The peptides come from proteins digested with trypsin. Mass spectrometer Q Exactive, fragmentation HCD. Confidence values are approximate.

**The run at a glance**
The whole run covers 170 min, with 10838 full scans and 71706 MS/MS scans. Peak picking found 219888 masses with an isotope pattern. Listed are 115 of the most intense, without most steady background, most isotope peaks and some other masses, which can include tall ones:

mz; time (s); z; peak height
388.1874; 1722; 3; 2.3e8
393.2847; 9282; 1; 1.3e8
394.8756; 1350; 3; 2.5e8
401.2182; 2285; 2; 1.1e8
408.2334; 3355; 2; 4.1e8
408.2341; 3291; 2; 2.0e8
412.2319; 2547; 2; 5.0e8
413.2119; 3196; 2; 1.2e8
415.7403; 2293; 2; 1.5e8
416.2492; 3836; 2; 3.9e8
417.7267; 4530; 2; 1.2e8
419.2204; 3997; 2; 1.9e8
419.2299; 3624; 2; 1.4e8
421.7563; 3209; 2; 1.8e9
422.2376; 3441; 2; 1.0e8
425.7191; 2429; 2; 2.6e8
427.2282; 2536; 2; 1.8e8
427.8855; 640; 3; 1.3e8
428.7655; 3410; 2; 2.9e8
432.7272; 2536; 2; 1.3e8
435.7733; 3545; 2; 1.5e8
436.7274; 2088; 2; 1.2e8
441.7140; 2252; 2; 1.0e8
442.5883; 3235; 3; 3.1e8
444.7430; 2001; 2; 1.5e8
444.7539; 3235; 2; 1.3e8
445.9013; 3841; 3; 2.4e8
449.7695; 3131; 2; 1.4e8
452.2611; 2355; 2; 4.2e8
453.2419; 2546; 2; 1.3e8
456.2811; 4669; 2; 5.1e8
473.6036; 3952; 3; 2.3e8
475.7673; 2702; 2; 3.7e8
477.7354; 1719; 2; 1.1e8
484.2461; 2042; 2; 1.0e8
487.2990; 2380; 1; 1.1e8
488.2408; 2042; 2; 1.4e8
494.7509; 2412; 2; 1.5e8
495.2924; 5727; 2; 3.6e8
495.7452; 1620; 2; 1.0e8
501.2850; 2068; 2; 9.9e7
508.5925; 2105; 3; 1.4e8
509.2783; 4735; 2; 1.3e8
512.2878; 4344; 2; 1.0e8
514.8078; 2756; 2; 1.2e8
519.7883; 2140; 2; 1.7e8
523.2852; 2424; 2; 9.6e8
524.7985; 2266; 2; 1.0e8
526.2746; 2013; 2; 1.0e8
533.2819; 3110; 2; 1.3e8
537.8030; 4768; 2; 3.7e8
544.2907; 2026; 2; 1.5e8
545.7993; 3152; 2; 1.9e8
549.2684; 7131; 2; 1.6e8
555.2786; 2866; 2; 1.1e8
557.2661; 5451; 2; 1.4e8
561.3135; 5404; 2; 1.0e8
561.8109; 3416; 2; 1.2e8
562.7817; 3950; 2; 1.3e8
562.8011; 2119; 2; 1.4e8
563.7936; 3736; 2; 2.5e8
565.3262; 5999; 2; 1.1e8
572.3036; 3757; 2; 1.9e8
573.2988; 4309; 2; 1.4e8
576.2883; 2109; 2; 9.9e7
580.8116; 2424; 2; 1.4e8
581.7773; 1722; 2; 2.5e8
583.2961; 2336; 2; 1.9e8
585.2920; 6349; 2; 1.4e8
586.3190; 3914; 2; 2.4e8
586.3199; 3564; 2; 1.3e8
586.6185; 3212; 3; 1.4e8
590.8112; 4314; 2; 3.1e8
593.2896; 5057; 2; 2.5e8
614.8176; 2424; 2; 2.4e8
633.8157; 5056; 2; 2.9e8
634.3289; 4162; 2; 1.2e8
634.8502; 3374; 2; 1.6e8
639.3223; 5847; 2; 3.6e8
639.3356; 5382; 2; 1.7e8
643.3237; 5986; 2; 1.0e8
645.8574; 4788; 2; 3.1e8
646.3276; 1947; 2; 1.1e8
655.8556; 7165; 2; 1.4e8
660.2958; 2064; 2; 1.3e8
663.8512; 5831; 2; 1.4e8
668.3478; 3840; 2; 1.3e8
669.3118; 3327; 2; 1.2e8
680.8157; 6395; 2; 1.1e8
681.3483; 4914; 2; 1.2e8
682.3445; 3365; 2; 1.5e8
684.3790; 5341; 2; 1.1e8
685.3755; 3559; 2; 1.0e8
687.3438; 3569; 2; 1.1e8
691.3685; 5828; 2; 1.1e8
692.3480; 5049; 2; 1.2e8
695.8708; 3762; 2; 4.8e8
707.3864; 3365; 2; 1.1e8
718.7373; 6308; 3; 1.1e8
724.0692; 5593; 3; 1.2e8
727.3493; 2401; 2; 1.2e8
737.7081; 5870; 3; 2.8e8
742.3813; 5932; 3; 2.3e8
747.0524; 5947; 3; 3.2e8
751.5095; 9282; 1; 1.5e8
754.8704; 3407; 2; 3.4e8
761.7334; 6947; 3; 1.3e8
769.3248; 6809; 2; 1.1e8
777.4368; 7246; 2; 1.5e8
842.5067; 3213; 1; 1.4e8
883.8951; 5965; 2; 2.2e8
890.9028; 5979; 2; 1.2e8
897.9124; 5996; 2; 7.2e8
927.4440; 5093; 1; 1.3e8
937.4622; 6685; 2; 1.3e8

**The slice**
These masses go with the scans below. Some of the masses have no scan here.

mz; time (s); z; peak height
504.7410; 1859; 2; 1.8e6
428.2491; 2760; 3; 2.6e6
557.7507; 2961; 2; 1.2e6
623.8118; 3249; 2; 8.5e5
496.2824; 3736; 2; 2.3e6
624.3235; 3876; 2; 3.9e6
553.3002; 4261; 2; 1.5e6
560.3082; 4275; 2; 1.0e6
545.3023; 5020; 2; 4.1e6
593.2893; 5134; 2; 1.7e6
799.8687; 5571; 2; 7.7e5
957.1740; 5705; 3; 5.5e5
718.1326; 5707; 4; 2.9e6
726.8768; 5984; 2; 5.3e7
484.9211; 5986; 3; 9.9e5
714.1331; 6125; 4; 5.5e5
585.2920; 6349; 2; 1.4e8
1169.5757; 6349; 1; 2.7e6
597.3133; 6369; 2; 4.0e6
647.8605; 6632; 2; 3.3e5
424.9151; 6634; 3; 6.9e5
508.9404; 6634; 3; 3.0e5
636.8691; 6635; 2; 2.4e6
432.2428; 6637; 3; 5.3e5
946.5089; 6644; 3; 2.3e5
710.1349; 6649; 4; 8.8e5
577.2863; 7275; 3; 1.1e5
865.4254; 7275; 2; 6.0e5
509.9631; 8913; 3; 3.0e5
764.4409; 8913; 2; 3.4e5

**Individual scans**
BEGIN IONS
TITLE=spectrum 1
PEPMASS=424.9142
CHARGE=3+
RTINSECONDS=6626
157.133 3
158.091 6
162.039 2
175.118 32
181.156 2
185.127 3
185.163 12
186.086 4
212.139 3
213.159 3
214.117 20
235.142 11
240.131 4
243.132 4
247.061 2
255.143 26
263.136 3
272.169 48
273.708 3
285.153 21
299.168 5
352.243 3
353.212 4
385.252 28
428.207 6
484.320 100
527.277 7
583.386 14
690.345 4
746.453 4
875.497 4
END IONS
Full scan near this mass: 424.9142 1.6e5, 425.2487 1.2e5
Identified fragments:
175.118 y1+ +R
272.169 y2+ +P
385.252 y3+ +I
484.320 y4+ +V
583.386 y5+ +V
746.453 y6+ +Y
875.497 y7+ +E
214.117 b2+ +VN
285.153 b3+ +A
527.277 b5+ +LE
690.345 b6+ +Y
158.091 y1-NH3+
255.143 y2-NH3+
157.133 int AL-CO
185.127 int AL
185.163 int VI-CO
186.086 int NA
213.159 int VI
235.142 int YV-CO
243.132 int LE
263.136 int YV
299.168 int NAL
428.207 int NALE
Possible peptides:
#1 VNALEYVVIPR 0.99

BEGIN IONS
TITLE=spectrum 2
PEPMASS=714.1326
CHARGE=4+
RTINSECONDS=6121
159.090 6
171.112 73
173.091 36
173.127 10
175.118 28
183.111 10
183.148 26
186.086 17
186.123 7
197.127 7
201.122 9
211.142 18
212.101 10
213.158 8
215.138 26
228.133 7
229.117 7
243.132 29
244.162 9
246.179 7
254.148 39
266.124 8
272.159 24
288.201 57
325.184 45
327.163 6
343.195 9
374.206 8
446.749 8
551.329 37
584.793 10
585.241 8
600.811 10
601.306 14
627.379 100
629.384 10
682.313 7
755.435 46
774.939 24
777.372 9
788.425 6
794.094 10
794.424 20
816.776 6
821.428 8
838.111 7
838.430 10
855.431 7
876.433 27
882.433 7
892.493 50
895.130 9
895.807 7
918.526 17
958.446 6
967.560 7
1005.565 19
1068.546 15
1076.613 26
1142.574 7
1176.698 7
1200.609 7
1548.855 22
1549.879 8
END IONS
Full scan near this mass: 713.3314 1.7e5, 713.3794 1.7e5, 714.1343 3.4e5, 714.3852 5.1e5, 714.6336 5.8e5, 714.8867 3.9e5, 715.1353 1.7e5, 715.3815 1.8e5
Identified fragments:
175.118 y1+ +R
288.201 y2+ +I
627.379 y5+ +PIE
755.435 y6+ +Q
892.493 y7+ +H
446.749 y7++
1076.613 y9+ +AL
774.939 y13++
967.560 y17++
794.094 y21+++
895.130 y24+++ +TAM
171.112 b2+ +AV
272.159 b3+ +T
343.195 b4+ +A
254.148 b3-H2O+
325.184 b4-H2O+
244.162 a3+
173.091 int TA
173.127 int VT-CO
183.111 int VT-H2O
183.148 int PI-CO
186.086 int GQ
201.122 int VT
211.142 int PI
215.138 int IE-CO
243.132 int IE
266.124 int HQ
374.206 int PIY
794.424 y21+++ 13C
Possible peptides:
#1 AVTAMNGQM[Oxidation]VGTKPIYVALHQPIEIR 0.80
#2 AVTAM[Oxidation]NGQMVGTKPIYVALHQPIEIR 0.20

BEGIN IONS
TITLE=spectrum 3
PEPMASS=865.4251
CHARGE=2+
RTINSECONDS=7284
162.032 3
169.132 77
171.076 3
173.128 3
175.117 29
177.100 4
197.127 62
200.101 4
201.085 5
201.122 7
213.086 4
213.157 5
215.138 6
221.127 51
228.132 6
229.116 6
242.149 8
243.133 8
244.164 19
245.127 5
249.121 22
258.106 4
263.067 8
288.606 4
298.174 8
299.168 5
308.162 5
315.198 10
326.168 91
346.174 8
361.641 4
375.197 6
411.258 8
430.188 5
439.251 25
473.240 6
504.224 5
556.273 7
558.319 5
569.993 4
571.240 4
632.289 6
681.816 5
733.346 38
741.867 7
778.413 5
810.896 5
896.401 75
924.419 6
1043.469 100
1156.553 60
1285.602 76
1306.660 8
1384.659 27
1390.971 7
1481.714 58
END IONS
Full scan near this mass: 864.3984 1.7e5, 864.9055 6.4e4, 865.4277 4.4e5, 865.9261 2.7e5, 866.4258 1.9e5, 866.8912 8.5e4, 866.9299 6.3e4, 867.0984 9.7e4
Identified fragments:
175.117 y1+ +R
375.197 y3+ +AE
632.289 y5+ +QE
733.346 y6+ +T
896.401 y7+ +Y
1043.469 y8+ +F
1156.553 y9+ +I
1285.602 y10+ +E
1384.659 y11+ +V
1481.714 y12+ +P
249.121 b2+ +TF
346.174 b3+ +P
556.273 b5-H2O+
221.127 a2+
169.132 int PV-CO
197.127 int PV
201.085 int EA
201.122 int VE-CO
215.138 int EI-CO
229.116 int VE
243.133 int EI
245.127 int FP
258.106 int QE
326.168 int PVE
430.188 int TQEA
439.251 int PVEI
Possible peptides:
#1 TFPVEIFYTQEAER 0.99

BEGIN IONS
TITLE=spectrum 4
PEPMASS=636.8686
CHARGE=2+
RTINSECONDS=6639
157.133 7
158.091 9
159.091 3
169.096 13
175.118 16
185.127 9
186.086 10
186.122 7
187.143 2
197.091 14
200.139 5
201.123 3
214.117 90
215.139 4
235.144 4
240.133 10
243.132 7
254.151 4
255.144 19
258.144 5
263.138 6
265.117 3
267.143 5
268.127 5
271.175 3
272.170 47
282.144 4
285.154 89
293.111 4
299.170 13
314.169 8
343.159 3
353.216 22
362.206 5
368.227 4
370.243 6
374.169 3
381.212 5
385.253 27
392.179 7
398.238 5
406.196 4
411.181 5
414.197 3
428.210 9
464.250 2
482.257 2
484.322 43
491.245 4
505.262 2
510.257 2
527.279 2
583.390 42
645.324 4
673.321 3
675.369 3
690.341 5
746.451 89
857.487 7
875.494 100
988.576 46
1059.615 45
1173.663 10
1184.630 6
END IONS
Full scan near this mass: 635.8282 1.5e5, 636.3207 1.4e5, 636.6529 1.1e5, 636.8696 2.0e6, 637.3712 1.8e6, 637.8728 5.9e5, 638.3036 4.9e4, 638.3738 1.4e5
The same neutral mass as scan 1, in a different charge state and at about the same time. Shared peaks include that scan's b6+, y1+, y2+, y3+, y4+, y5+, y6+ and y7+.
Identified fragments:
175.118 y1+ +R
272.170 y2+ +P
385.253 y3+ +I
484.322 y4+ +V
583.390 y5+ +V
746.451 y6+ +Y
875.494 y7+ +E
988.576 y8+ +L
1059.615 y9+ +A
1173.663 y10+ +N
214.117 b2+ +VN
285.154 b3+ +A
398.238 b4+ +L
527.279 b5+ +E
690.341 b6+ +Y
158.091 y1-NH3+
255.144 y2-NH3+
368.227 y3-NH3+
857.487 y7-H2O+
197.091 b2-NH3+
267.143 b3-H2O+
268.127 b3-NH3+
381.212 b4-NH3+
510.257 b5-NH3+
673.321 b6-NH3+
186.122 a2+
370.243 a4+
157.133 int AL-CO
185.127 int AL
186.086 int NA
215.139 int LE-CO
235.144 int YV-CO
243.132 int LE
263.138 int YV
265.117 int EY-CO
293.111 int EY
299.170 int NAL
314.169 int ALE
362.206 int YVV
374.169 int EYV-H2O
392.179 int EYV
406.196 int LEY
428.210 int NALE
491.245 int EYVV
505.262 int LEYV
Possible peptides:
#1 VNALEYVVIPR 0.99

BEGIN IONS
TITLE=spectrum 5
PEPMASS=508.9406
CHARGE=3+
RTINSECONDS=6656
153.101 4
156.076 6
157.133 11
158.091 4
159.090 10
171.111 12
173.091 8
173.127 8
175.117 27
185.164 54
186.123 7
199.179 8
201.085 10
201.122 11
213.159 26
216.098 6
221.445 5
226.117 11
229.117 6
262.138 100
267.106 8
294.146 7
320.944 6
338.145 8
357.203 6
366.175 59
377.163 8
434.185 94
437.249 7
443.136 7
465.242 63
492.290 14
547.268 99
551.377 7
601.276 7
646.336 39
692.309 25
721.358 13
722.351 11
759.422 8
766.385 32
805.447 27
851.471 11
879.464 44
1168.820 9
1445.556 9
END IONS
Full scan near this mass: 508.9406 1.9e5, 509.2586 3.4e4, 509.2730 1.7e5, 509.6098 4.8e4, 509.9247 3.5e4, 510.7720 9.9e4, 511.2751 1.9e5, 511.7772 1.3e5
Identified fragments:
262.138 y2+ +DK
377.163 y3+ +D
434.185 y4+ +G
547.268 y5+ +L
646.336 y6+ +V
759.422 y7+ +L
229.117 b2+ +LD
366.175 b3+ +H
465.242 b4+ +V
766.385 b7+ +PFG
879.464 b8+ +L
201.122 a2+
437.249 a4+
851.471 a8+
171.111 int GL
185.164 int LV-CO
213.159 int LV
Possible peptides:
#1 LDHVPFGLVLGDDK 0.99

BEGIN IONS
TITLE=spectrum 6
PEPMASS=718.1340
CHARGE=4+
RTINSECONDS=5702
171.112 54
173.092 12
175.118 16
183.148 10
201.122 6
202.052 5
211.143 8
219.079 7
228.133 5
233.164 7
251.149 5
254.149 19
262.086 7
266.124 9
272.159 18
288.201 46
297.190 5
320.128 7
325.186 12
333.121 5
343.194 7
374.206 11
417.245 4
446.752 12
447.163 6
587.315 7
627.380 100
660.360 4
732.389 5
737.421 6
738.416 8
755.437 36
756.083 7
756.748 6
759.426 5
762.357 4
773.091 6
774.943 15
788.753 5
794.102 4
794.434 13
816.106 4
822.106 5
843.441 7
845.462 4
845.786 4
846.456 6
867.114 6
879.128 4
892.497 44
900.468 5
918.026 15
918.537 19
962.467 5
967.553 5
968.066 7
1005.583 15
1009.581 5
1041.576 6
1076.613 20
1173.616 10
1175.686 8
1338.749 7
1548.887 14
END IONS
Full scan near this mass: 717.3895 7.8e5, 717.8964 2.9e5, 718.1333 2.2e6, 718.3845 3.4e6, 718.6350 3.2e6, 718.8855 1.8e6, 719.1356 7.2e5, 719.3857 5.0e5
Identified fragments:
175.118 y1+ +R
288.201 y2+ +I
417.245 y3+ +E
627.380 y5+ +PI
755.437 y6+ +Q
892.497 y7+ +H
446.752 y7++
1005.583 y8+ +L
1076.613 y9+ +A
1175.686 y10+ +V
1338.749 y11+ +Y
1548.887 y13+ +PI
774.943 y13++
918.026 y16++ +GTK
967.553 y17++ +V
756.083 y20+++ +GQM[Oxidation]
794.102 y21+++ +N
900.468 y24+++ +TAM[Oxidation]
171.112 b2+ +AV
272.159 b3+ +T
343.194 b4+ +A
737.421 y6-H2O+
738.416 y6-NH3+
254.149 b3-H2O+
325.186 b4-H2O+
173.092 int TA
183.148 int PI-CO
201.122 int VT
211.143 int PI
219.079 int AM[Oxidation]
251.149 int LH
262.086 int M[Oxidation]N
266.124 int HQ
320.128 int TAM[Oxidation]
333.121 int AM[Oxidation]N
374.206 int PIY
447.163 int M[Oxidation]NGQ
Possible peptides:
#1 AVTAM[Oxidation]NGQM[Oxidation]VGTKPIYVALHQPIEIR 0.99

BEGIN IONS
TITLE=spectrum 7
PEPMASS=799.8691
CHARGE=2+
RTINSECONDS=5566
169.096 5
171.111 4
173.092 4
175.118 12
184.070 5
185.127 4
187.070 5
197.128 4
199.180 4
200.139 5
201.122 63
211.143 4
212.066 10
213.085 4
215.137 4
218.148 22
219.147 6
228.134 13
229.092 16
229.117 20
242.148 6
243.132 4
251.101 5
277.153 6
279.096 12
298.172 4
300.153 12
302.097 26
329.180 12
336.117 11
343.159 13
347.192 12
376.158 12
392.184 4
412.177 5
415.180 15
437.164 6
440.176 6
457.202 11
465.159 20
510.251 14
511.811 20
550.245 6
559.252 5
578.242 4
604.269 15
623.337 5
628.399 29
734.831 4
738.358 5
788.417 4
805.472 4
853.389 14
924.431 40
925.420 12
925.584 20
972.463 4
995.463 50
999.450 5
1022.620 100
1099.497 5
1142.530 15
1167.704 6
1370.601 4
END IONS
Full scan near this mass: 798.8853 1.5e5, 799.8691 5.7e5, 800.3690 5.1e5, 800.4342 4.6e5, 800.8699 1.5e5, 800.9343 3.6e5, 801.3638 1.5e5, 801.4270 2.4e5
Identified fragments:
218.148 y2+ +AK
347.192 y3+ +E
510.251 y4+ +Y
623.337 y5+ +L
738.358 y6+ +D
853.389 y7+ +D
924.431 y8+ +A
995.463 y9+ +A
1142.530 y10+ +F
1370.601 y12+ +NN
229.117 b2+ +DI
343.159 b3+ +N
457.202 b4+ +N
604.269 b5+ +F
200.139 y2-H2O+
329.180 y3-H2O+
440.176 b4-NH3+
201.122 a2+
302.097 int ADD
376.158 int NNF
415.180 int ADDL
Possible peptides:
#1 DINNFAADDLYEAK 0.99

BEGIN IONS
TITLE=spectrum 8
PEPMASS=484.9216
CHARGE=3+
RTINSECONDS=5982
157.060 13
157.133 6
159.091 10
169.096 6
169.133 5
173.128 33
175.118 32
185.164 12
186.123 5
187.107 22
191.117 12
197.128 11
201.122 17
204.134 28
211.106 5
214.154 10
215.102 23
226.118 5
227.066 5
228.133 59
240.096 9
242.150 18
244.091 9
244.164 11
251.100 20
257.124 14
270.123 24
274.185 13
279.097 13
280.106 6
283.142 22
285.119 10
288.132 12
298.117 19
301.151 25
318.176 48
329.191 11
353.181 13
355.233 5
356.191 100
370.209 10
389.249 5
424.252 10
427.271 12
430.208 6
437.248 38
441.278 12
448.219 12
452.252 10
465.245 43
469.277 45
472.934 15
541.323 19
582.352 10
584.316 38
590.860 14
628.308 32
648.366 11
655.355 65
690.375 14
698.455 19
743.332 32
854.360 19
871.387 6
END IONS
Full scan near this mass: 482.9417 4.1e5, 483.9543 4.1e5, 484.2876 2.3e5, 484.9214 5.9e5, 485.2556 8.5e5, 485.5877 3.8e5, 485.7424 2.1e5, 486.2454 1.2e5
Identified fragments:
204.134 y2+ +GK
318.176 y3+ +N
465.245 y4+ +F
628.308 y5+ +Y
743.332 y6+ +D
871.387 y7+ +Q
228.133 b2+ +VQ
356.191 b3+ +Q
469.277 b4+ +L
582.352 b5+ +L
186.123 y2-H2O+
187.107 y2-NH3+
301.151 y3-NH3+
448.219 y4-NH3+
854.360 y7-NH3+
211.106 b2-NH3+
452.252 b4-NH3+
441.278 a4+
214.154 int QL-CO
242.150 int QL
244.091 int QD
251.100 int DY-CO
257.124 int QQ
279.097 int DY
355.233 int QLL
370.209 int QQL
Possible peptides:
#1 VQQLLQDYFNGK 0.99

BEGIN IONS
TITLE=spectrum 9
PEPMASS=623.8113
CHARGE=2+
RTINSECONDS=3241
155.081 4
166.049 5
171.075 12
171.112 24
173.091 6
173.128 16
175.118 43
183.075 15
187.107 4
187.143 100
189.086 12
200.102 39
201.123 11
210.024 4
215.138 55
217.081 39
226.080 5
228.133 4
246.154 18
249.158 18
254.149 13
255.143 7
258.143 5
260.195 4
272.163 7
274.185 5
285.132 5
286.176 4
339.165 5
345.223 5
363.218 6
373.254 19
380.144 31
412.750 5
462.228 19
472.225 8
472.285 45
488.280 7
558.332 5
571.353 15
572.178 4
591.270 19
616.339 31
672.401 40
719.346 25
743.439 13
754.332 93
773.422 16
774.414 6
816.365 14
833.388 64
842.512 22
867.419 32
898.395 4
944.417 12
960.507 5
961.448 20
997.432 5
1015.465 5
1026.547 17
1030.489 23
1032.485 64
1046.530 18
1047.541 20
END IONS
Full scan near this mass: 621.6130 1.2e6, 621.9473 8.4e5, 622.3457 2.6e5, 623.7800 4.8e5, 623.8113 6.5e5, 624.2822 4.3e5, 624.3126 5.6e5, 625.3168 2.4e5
Identified fragments:
175.118 y1+ +R
274.185 y2+ +V
373.254 y3+ +V
488.280 y4+ +D
616.339 y6+ +GA
719.346 y7+ +C
833.388 y8+ +N
961.448 y9+ +Q
1032.485 y10+ +A
215.138 b2+ +TL
286.176 b3+ +A
816.365 y8-NH3+
944.417 y9-NH3+
472.225 y9-H2O++
1015.465 y10-NH3+
187.143 a2+
Possible peptides:
#1 TLAQNCGADVVR 0.99

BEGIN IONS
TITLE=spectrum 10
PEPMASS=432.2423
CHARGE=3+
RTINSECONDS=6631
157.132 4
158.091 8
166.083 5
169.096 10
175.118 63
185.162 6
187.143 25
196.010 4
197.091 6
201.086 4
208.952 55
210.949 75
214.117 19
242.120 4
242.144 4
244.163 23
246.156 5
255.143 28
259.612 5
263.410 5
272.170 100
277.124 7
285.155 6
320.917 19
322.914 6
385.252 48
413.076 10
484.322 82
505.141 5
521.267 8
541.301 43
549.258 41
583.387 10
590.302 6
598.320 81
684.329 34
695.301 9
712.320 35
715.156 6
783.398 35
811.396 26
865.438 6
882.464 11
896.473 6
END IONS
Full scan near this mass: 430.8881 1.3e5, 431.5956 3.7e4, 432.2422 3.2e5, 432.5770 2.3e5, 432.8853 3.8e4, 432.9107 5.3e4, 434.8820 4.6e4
Against scan 4, this peptide measures about 21.98 Da heavier. Recurring here: scan 4's b2+, b3+, y1+, y2+, y3+, y4+ and y5+. Moved by the same mass: scan 4's b5+ to 549.258, b6+ to 712.320.
Identified fragments:
175.118 y1+ +R
272.170 y2+ +P
385.252 y3+ +I
484.322 y4+ +V
583.387 y5+ +V
541.301 y9++
598.320 y10++ +N
214.117 b2+ +VN
285.155 b3+ +A
549.258 b5+ +LE[Cation:Na]
712.320 b6+ +Y
811.396 b7+ +V
158.091 y1-NH3+
255.143 y2-NH3+
197.091 b2-NH3+
695.301 b6-NH3+
521.267 a5+
684.329 a6+
783.398 a7+
Possible peptides:
#1 VNALEYVVIPR with a sodium ion in place of a proton (+21.982 Da) (unlocalised) 0.90

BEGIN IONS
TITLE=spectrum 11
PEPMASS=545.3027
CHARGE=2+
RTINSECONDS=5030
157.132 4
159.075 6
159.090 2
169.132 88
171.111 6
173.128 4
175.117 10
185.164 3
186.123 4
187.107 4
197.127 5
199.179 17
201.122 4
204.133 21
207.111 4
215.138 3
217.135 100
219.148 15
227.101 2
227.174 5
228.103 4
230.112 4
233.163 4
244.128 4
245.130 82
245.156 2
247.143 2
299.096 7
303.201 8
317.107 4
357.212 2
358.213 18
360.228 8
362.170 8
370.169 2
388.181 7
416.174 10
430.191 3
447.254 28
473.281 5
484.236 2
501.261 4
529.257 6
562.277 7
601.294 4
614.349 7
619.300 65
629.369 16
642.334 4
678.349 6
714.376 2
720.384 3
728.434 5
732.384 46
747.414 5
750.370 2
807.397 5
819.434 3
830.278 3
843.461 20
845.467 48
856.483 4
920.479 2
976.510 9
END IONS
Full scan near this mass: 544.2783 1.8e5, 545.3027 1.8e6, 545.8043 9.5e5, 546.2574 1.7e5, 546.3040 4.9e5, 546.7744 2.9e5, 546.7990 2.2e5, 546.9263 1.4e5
Identified fragments:
204.133 y2+ +GK
303.201 y3+ +V
447.254 y5+ +SG
562.277 y6+ +D
619.300 y7+ +G
732.384 y8+ +I
845.467 y9+ +L
976.510 y10+ +M
245.130 b2+ +LM
358.213 b3+ +L
186.123 y2-H2O+
187.107 y2-NH3+
601.294 y7-H2O+
714.376 y8-H2O+
217.135 a2+
171.111 int IG
199.179 int LI-CO
227.174 int LI
244.128 int SGV
317.107 int GDSG
Possible peptides:
#1 LMLIGDSGVGK 0.99

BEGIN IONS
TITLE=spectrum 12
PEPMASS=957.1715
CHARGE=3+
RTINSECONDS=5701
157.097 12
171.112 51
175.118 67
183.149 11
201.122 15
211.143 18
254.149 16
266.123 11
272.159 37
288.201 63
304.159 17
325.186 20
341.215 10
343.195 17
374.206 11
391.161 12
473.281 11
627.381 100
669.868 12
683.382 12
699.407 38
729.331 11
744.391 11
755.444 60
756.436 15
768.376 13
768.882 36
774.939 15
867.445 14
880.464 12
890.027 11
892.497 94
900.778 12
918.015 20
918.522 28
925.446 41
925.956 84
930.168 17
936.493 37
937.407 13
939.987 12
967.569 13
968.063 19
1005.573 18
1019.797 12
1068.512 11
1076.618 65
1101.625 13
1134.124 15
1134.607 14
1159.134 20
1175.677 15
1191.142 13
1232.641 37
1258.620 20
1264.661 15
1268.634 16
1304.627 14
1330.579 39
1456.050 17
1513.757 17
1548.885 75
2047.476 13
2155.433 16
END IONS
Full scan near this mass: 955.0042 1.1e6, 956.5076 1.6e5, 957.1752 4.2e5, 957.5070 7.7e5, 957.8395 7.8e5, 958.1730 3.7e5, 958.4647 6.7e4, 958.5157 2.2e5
The same neutral mass as scan 6, in a different charge state and at about the same time. Shared peaks include that scan's y7+, y8+, y9+, y10+, y13+, y13++, y16++ and y17++.
Identified fragments:
175.118 y1+ +R
288.201 y2+ +I
627.381 y5+ +PIE
755.444 y6+ +Q
892.497 y7+ +H
1005.573 y8+ +L
1076.618 y9+ +A
1175.677 y10+ +V
669.868 y11++ +Y
1548.885 y13+ +PI
774.939 y13++
918.015 y16++ +GTK
967.569 y17++ +V
171.112 b2+ +AV
272.159 b3+ +T
343.195 b4+ +A
254.149 b3-H2O+
325.186 b4-H2O+
1513.757 b15-H2O+
157.097 int VG
183.149 int PI-CO
201.122 int VT
211.143 int PI
266.123 int HQ
374.206 int PIY
918.522 y16++ 13C
968.063 y17++ 13C
Possible peptides:
#1 AVTAM[Oxidation]NGQM[Oxidation]VGTKPIYVALHQPIEIR 0.99

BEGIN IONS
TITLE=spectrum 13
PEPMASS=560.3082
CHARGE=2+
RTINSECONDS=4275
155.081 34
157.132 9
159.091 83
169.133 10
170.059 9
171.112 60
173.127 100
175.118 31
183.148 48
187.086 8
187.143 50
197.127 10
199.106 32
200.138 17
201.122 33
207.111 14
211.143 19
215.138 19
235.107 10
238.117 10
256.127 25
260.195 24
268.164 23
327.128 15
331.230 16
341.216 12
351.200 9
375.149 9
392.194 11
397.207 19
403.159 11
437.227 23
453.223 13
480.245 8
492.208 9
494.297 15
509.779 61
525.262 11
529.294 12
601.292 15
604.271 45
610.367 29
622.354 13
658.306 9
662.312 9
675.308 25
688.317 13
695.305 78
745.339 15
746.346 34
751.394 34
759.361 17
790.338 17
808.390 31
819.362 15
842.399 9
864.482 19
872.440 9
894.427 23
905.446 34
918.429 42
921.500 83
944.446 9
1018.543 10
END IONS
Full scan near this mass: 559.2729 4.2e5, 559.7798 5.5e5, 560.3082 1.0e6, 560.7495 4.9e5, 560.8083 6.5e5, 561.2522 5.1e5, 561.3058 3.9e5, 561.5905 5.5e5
Identified fragments:
260.195 y2+ +IK
331.230 y3+ +A
494.297 y4+ +Y
622.354 y5+ +Q
751.394 y6+ +E
864.482 y7+ +L
921.500 y8+ +G
1018.543 y9+ +P
509.779 y9++
199.106 b2+ +TP
256.127 b3+ +G
238.117 b3-H2O+
351.200 b4-H2O+
480.245 b5-H2O+
842.399 b8-H2O+
171.112 a2+
268.164 int PGL
397.207 int PGLE
492.208 int EQYA
525.262 int PGLEQ
Possible peptides:
#1 TPGLEQYAIK 0.99

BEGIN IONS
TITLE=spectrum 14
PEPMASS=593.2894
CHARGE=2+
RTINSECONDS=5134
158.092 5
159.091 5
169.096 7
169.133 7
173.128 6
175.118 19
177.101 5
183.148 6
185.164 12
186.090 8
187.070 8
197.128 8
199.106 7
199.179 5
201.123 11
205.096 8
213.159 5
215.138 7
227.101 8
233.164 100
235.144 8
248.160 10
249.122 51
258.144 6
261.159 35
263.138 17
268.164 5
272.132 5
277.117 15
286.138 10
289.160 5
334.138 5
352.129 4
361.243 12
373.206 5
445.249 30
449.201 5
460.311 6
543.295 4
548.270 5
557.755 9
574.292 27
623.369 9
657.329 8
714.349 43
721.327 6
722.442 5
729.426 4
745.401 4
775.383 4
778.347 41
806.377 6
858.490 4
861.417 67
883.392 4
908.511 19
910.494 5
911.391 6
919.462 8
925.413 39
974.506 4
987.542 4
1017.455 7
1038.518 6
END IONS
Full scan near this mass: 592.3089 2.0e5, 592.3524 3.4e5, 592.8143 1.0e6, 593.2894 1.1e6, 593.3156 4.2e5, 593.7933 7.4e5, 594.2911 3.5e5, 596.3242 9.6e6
Identified fragments:
175.118 y1+ +R
289.160 y2+ +N
445.249 y4+ +GV
574.292 y5+ +E
721.327 y6+ +M[Oxidation]
778.347 y7+ +G
925.413 y8+ +F
261.159 b2+ +FL
158.092 y1-NH3+
272.132 y2-NH3+
657.329 y6-CH4SO+
714.349 y7-CH4SO+
861.417 y8-CH4SO+
974.506 y9-CH4SO+
233.164 a2+
286.138 int EGV
352.129 int FGM[Oxidation]
Possible peptides:
#1 FLFGM[Oxidation]EGVNR 0.99

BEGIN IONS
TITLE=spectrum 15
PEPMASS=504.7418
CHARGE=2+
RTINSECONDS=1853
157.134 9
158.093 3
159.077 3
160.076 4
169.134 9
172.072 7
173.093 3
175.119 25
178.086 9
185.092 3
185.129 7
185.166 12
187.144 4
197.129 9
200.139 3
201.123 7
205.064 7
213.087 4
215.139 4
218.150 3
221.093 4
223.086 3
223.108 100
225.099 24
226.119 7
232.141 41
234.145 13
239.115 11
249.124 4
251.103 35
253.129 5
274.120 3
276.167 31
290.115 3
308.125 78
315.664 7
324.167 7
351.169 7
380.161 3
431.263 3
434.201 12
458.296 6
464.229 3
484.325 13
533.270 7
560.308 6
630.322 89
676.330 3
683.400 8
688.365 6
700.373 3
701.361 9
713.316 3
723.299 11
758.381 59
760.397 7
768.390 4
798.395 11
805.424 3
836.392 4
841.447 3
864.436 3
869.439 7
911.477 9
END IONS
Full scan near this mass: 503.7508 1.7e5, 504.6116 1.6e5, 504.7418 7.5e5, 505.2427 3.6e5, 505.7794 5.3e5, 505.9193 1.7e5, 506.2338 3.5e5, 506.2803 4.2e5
Identified fragments:
175.119 y1+ +R
232.141 y2+ +G
434.201 y4+ +SD
533.270 y5+ +V
630.322 y6+ +P
315.664 y6++
701.361 y7+ +A
758.381 y8+ +G
251.103 b2+ +SY
308.125 b3+ +G
158.093 y1-NH3+
290.115 b3-H2O+
223.108 a2+
169.134 int PV-CO
197.129 int PV
221.093 int YG
226.119 int GAP
Possible peptides:
#1 SYGAPVSDGR 0.99

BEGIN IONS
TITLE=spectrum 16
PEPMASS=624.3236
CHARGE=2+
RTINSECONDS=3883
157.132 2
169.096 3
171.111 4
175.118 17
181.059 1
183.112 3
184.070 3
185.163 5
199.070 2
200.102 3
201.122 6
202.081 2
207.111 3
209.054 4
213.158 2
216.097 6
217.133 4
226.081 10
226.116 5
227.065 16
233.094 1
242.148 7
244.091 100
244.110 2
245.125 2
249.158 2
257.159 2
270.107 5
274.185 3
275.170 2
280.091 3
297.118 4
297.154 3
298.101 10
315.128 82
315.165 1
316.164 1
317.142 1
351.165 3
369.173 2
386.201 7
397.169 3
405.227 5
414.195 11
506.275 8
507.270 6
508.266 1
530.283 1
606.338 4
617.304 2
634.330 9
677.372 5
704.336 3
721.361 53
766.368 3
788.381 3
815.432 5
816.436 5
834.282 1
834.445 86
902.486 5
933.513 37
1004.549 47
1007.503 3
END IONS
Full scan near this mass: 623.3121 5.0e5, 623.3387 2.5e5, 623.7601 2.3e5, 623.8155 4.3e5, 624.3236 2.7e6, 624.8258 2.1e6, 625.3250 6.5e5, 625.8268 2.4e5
Identified fragments:
175.118 y1+ +R
274.185 y2+ +V
405.227 y3+ +M
506.275 y4+ +T
634.330 y5+ +Q
721.361 y6+ +S
834.445 y7+ +L
933.513 y8+ +V
1004.549 y9+ +A
244.091 b2+ +DQ
315.128 b3+ +A
414.195 b4+ +V
257.159 y2-NH3+
617.304 y5-NH3+
704.336 y6-NH3+
816.436 y7-H2O+
226.081 b2-H2O+
227.065 b2-NH3+
297.118 b3-H2O+
298.101 b3-NH3+
397.169 b4-NH3+
216.097 a2+
386.201 a4+
171.111 int AV
183.112 int LS-H2O
185.163 int VL-CO
200.102 int QA
201.122 int LS
213.158 int VL
233.094 int TM
317.142 int SQT
Possible peptides:
#1 DQAVLSQTMVR 0.99

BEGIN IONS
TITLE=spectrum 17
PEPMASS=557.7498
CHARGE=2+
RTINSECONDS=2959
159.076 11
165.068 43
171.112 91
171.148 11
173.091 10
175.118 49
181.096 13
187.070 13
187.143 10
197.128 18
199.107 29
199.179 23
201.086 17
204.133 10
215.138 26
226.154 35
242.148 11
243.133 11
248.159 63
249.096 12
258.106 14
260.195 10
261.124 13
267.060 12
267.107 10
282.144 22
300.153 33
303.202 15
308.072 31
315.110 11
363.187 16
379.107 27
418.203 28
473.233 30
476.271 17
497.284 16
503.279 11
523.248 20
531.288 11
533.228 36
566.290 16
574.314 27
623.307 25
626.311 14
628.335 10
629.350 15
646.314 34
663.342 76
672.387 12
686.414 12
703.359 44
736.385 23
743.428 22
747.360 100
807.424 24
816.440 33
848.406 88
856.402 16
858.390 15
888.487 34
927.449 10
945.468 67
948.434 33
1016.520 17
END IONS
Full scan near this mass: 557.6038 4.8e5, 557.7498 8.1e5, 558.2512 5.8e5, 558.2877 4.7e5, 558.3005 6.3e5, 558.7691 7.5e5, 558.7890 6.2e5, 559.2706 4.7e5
Identified fragments:
248.159 y2+ +TK
363.187 y3+ +D
476.271 y4+ +L
623.307 y5+ +M[Oxidation]
736.385 y6+ +I
807.424 y7+ +A
308.072 b2+ +M[Oxidation]C[Carbamidomethyl]
379.107 b3+ +A
672.387 y6-CH4SO+
743.428 y7-CH4SO+
315.110 b3-CH4SO+
Possible peptides:
#1 M[Oxidation]C[Carbamidomethyl]AIM[Oxidation]LDTK 0.90

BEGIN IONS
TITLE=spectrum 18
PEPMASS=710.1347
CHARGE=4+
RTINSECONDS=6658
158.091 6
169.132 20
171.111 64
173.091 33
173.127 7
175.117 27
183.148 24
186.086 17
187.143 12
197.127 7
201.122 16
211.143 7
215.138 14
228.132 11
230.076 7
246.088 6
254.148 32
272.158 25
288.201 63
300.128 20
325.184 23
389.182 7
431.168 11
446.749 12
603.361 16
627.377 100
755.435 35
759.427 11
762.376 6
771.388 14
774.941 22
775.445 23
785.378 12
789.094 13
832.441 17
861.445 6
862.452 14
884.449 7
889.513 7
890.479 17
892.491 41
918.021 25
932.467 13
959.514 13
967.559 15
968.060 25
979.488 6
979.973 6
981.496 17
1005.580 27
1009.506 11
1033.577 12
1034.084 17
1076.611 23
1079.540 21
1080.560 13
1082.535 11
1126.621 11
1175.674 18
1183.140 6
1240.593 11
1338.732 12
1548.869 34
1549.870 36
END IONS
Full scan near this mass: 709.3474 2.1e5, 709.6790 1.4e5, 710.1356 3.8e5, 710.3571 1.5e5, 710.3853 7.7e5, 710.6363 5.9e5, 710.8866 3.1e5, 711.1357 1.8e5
Compared with scan 12, this peptide measures about 31.98 Da lighter. Shared peaks include scan 12's y7+, y8+, y9+, y10+, y13+, y13++, y16++ and y17++.
Identified fragments:
175.117 y1+ +R
288.201 y2+ +I
627.377 y5+ +PIE
755.435 y6+ +Q
892.491 y7+ +H
446.749 y7++
1005.580 y8+ +L
1076.611 y9+ +A
1175.674 y10+ +V
1338.732 y11+ +Y
1548.869 y13+ +PI
774.941 y13++
889.513 y15++ +TK
918.021 y16++ +G
967.559 y17++ +V
832.441 y22+++
171.111 b2+ +AV
272.158 b3+ +T
158.091 y1-NH3+
254.148 b3-H2O+
325.184 b4-H2O+
173.091 int TA
173.127 int VT-CO
183.148 int PI-CO
186.086 int GQ
201.122 int VT
211.143 int PI
246.088 int MN
300.128 int NGQ
389.182 int MVGT
431.168 int MNGQ
775.445 y13++ 13C
968.060 y17++ 13C
1549.870 y13+ 13C
Possible peptides:
#1 AVTAMNGQMVGTKPIYVALHQPIEIR 0.99

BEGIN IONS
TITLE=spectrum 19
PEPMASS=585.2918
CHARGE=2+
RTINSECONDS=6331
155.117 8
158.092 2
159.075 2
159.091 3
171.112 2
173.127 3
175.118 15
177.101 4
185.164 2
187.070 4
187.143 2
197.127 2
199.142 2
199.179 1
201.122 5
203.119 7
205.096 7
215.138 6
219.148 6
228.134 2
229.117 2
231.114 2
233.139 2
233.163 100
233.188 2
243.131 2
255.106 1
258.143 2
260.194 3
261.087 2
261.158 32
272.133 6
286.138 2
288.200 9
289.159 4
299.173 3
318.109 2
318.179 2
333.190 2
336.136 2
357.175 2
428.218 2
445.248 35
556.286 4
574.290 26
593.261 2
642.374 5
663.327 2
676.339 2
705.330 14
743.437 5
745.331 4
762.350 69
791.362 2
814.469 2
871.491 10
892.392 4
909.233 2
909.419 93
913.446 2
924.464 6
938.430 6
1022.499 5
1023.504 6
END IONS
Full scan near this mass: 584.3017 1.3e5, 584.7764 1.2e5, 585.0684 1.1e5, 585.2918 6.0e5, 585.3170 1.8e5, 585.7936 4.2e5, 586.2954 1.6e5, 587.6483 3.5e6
Compared with scan 14, the neutral mass is about 16.00 Da lighter. The peaks in common include that scan's b2+, y1+, y2+, y4+ and y5+. Moved by the same mass: scan 14's y6+ to 705.330, y7+ to 762.350, y8+ to 909.419.
Identified fragments:
175.118 y1+ +R
289.159 y2+ +N
445.248 y4+ +GV
574.290 y5+ +E
705.330 y6+ +M
762.350 y7+ +G
909.419 y8+ +F
1022.499 y9+ +L
261.158 b2+ +FL
158.092 y1-NH3+
272.133 y2-NH3+
428.218 y4-NH3+
745.331 y7-NH3+
892.392 y8-NH3+
233.163 a2+
159.075 int EG-CO
177.101 int FG-CO
187.070 int EG
205.096 int FG
261.087 int ME
286.138 int EGV
318.109 int GME
318.179 int LFG
336.136 int FGM
1023.504 y9+ 13C
Possible peptides:
#1 FLFGMEGVNR 0.99

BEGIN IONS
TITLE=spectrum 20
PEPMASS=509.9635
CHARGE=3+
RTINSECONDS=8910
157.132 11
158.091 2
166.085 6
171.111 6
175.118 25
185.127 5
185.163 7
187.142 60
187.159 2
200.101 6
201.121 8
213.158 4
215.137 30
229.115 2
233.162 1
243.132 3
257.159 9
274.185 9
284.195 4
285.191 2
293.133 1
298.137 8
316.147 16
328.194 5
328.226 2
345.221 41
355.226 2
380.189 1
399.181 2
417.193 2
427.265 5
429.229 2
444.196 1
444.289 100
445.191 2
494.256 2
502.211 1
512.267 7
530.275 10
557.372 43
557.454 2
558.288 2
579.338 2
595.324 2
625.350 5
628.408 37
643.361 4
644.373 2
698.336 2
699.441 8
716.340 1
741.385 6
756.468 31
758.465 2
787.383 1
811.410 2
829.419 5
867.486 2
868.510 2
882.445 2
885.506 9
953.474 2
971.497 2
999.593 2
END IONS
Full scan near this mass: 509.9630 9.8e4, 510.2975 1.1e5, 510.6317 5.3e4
Identified fragments:
175.118 y1+ +R
274.185 y2+ +V
345.221 y3+ +A
444.289 y4+ +V
557.372 y5+ +I
628.408 y6+ +A
699.441 y7+ +A
756.468 y8+ +G
885.506 y9+ +E
215.137 b2+ +TL
530.275 b5+ +LSD
643.361 b6+ +L
829.419 b8+ +EG
971.497 b10+ +AA
158.091 y1-NH3+
257.159 y2-NH3+
328.194 y3-NH3+
427.265 y4-NH3+
512.267 b5-H2O+
625.350 b6-H2O+
811.410 b8-H2O+
882.445 b9-H2O+
187.142 a2+
157.132 int AI-CO
171.111 int VA
185.127 int AI
185.163 int IV-CO
200.101 int GAA
201.121 int LS
213.158 int IV
229.115 int DL
243.132 int LE
284.195 int AIV
298.137 int LSD-H2O
316.147 int LSD
429.229 int LLSD
445.191 int SDLE
Possible peptides:
#1 TLLSDLEGAAIVAVR 0.99

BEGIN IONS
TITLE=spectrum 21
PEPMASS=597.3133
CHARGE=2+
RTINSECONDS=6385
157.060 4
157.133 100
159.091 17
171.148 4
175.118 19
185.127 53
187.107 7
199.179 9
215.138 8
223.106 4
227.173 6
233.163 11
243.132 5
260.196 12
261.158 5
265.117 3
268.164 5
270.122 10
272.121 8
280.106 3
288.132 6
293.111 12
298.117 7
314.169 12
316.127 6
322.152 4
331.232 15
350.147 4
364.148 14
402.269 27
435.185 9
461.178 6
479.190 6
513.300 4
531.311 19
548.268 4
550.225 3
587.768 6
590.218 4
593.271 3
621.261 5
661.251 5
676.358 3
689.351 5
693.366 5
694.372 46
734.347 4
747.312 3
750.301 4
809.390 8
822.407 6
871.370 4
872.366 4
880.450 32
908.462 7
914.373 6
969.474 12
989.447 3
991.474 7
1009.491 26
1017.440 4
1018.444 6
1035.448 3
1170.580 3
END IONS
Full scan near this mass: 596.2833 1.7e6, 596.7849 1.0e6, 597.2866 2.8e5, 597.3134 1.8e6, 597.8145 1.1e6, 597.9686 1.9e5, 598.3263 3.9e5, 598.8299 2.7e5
Identified fragments:
260.196 y2+ +LK
331.232 y3+ +A
402.269 y4+ +A
531.311 y5+ +E
694.372 y6+ +Y
880.450 y7+ +W
1009.491 y8+ +E
185.127 b2+ +AL
314.169 b3+ +E
513.300 y5-H2O+
676.358 y6-H2O+
991.474 y8-H2O+
157.133 a2+
215.138 int LE-CO
243.132 int LE
265.117 int YE-CO
272.121 int EAA
288.132 int EW-CO
293.111 int YE
298.117 int EW-H2O
316.127 int EW
322.152 int WY-CO
350.147 int WY
364.148 int YEA
435.185 int YEAA
461.178 int EWY-H2O
479.190 int EWY
550.225 int WYEA
159.091 immonium W
Possible peptides:
#1 ALEWYEAALK 0.99

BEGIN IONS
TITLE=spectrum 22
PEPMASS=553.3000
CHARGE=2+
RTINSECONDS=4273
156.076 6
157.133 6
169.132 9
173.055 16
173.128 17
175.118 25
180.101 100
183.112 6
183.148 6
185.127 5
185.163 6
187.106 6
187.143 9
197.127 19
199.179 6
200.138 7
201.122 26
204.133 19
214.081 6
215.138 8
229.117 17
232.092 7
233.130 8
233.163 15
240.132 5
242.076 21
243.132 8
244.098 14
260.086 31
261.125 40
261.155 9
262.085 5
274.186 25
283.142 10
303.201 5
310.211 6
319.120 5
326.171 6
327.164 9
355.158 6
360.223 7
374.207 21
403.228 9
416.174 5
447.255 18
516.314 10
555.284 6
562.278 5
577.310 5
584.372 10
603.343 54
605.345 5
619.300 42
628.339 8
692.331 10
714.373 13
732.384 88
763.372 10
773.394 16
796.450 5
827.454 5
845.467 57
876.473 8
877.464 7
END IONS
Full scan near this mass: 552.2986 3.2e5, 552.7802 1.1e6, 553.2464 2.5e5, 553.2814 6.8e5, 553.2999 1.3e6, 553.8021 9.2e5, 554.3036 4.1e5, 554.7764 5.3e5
Compared with scan 11, the neutral mass is about 15.99 Da heavier. The peaks in common include scan 11's y2+, y3+, y5+, y6+, y7+, y8+ and y9+. Shifted by that mass: scan 11's b2+ to 261.125, b3+ to 374.207.
Identified fragments:
204.133 y2+ +GK
303.201 y3+ +V
360.223 y4+ +G
447.255 y5+ +S
562.278 y6+ +D
619.300 y7+ +G
732.384 y8+ +I
845.467 y9+ +L
261.125 b2+ +LM[Oxidation]
374.207 b3+ +L
187.106 y2-NH3+
714.373 y8-H2O+
827.454 y9-H2O+
197.127 b2-CH4SO+
310.211 b3-CH4SO+
233.130 a2+
242.076 int GDS-H2O
260.086 int GDS
Possible peptides:
#1 LM[Oxidation]LIGDSGVGK 0.99

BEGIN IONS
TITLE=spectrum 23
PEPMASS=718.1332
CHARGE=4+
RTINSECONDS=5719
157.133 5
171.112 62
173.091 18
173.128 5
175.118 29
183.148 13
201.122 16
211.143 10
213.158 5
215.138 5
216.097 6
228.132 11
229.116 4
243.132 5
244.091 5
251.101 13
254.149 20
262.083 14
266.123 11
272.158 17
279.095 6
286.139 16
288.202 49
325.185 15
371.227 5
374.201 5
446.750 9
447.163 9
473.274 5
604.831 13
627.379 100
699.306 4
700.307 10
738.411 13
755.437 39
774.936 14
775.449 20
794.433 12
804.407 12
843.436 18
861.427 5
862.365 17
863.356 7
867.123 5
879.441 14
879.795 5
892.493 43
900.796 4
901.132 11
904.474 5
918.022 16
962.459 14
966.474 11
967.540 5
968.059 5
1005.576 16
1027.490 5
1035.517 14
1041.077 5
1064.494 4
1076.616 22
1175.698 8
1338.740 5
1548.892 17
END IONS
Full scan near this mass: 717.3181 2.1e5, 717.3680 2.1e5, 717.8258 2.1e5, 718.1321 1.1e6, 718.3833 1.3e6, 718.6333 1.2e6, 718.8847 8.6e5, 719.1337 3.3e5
Same precursor as scan 6 and at about the same time. The peaks in common include scan 6's y7+, y7++, y8+, y9+, y11+, y13+, y13++ and y16++.
Identified fragments:
175.118 y1+ +R
288.202 y2+ +I
627.379 y5+ +PIE
755.437 y6+ +Q
892.493 y7+ +H
446.750 y7++
1005.576 y8+ +L
1076.616 y9+ +A
1338.740 y11+ +YV
1548.892 y13+ +PI
774.936 y13++
918.022 y16++ +GTK
1041.077 y18++ +M[Oxidation]V
171.112 b2+ +AV
272.158 b3+ +T
738.411 y6-NH3+
254.149 b3-H2O+
325.185 b4-H2O+
173.091 int TA
173.128 int VT-CO
183.148 int PI-CO
201.122 int VT
211.143 int PI
215.138 int IE-CO
243.132 int IE
262.083 int M[Oxidation]N
266.123 int HQ
447.163 int M[Oxidation]NGQ
473.274 int PIYV
Possible peptides:
#1 AVTAM[Oxidation]NGQM[Oxidation]VGTKPIYVALHQPIEIR 0.99

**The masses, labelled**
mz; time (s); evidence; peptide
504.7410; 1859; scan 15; SYGAPVSDGR
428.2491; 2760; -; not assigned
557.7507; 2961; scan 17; M[Oxidation]C[Carbamidomethyl]AIM[Oxidation]LDTK
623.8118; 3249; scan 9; TLAQNCGADVVR
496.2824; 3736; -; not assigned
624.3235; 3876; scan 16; DQAVLSQTMVR
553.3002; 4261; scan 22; LM[Oxidation]LIGDSGVGK
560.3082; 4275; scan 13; TPGLEQYAIK
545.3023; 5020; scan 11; LMLIGDSGVGK
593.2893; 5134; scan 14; FLFGM[Oxidation]EGVNR
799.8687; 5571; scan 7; DINNFAADDLYEAK
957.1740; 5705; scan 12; AVTAM[Oxidation]NGQM[Oxidation]VGTKPIYVALHQPIEIR
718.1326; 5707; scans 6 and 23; AVTAM[Oxidation]NGQM[Oxidation]VGTKPIYVALHQPIEIR
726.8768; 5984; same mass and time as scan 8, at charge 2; VQQLLQDYFNGK
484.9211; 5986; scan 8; VQQLLQDYFNGK
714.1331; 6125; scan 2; AVTAMNGQM[Oxidation]VGTKPIYVALHQPIEIR (site uncertain)
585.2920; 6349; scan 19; FLFGMEGVNR
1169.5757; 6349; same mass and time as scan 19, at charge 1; FLFGMEGVNR
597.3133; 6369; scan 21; ALEWYEAALK
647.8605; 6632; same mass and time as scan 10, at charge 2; VNALEYVVIPR and a sodium ion in place of a proton (+21.982 Da), position not fixed by the fragments
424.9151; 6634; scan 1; VNALEYVVIPR
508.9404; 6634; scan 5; LDHVPFGLVLGDDK
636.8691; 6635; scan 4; VNALEYVVIPR
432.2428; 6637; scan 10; VNALEYVVIPR and a sodium ion in place of a proton (+21.982 Da), position not fixed by the fragments
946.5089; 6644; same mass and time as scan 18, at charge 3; AVTAMNGQMVGTKPIYVALHQPIEIR
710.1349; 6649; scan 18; AVTAMNGQMVGTKPIYVALHQPIEIR
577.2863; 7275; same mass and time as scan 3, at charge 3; TFPVEIFYTQEAER
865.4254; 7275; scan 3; TFPVEIFYTQEAER
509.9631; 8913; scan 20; TLLSDLEGAAIVAVR
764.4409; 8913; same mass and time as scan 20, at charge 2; TLLSDLEGAAIVAVR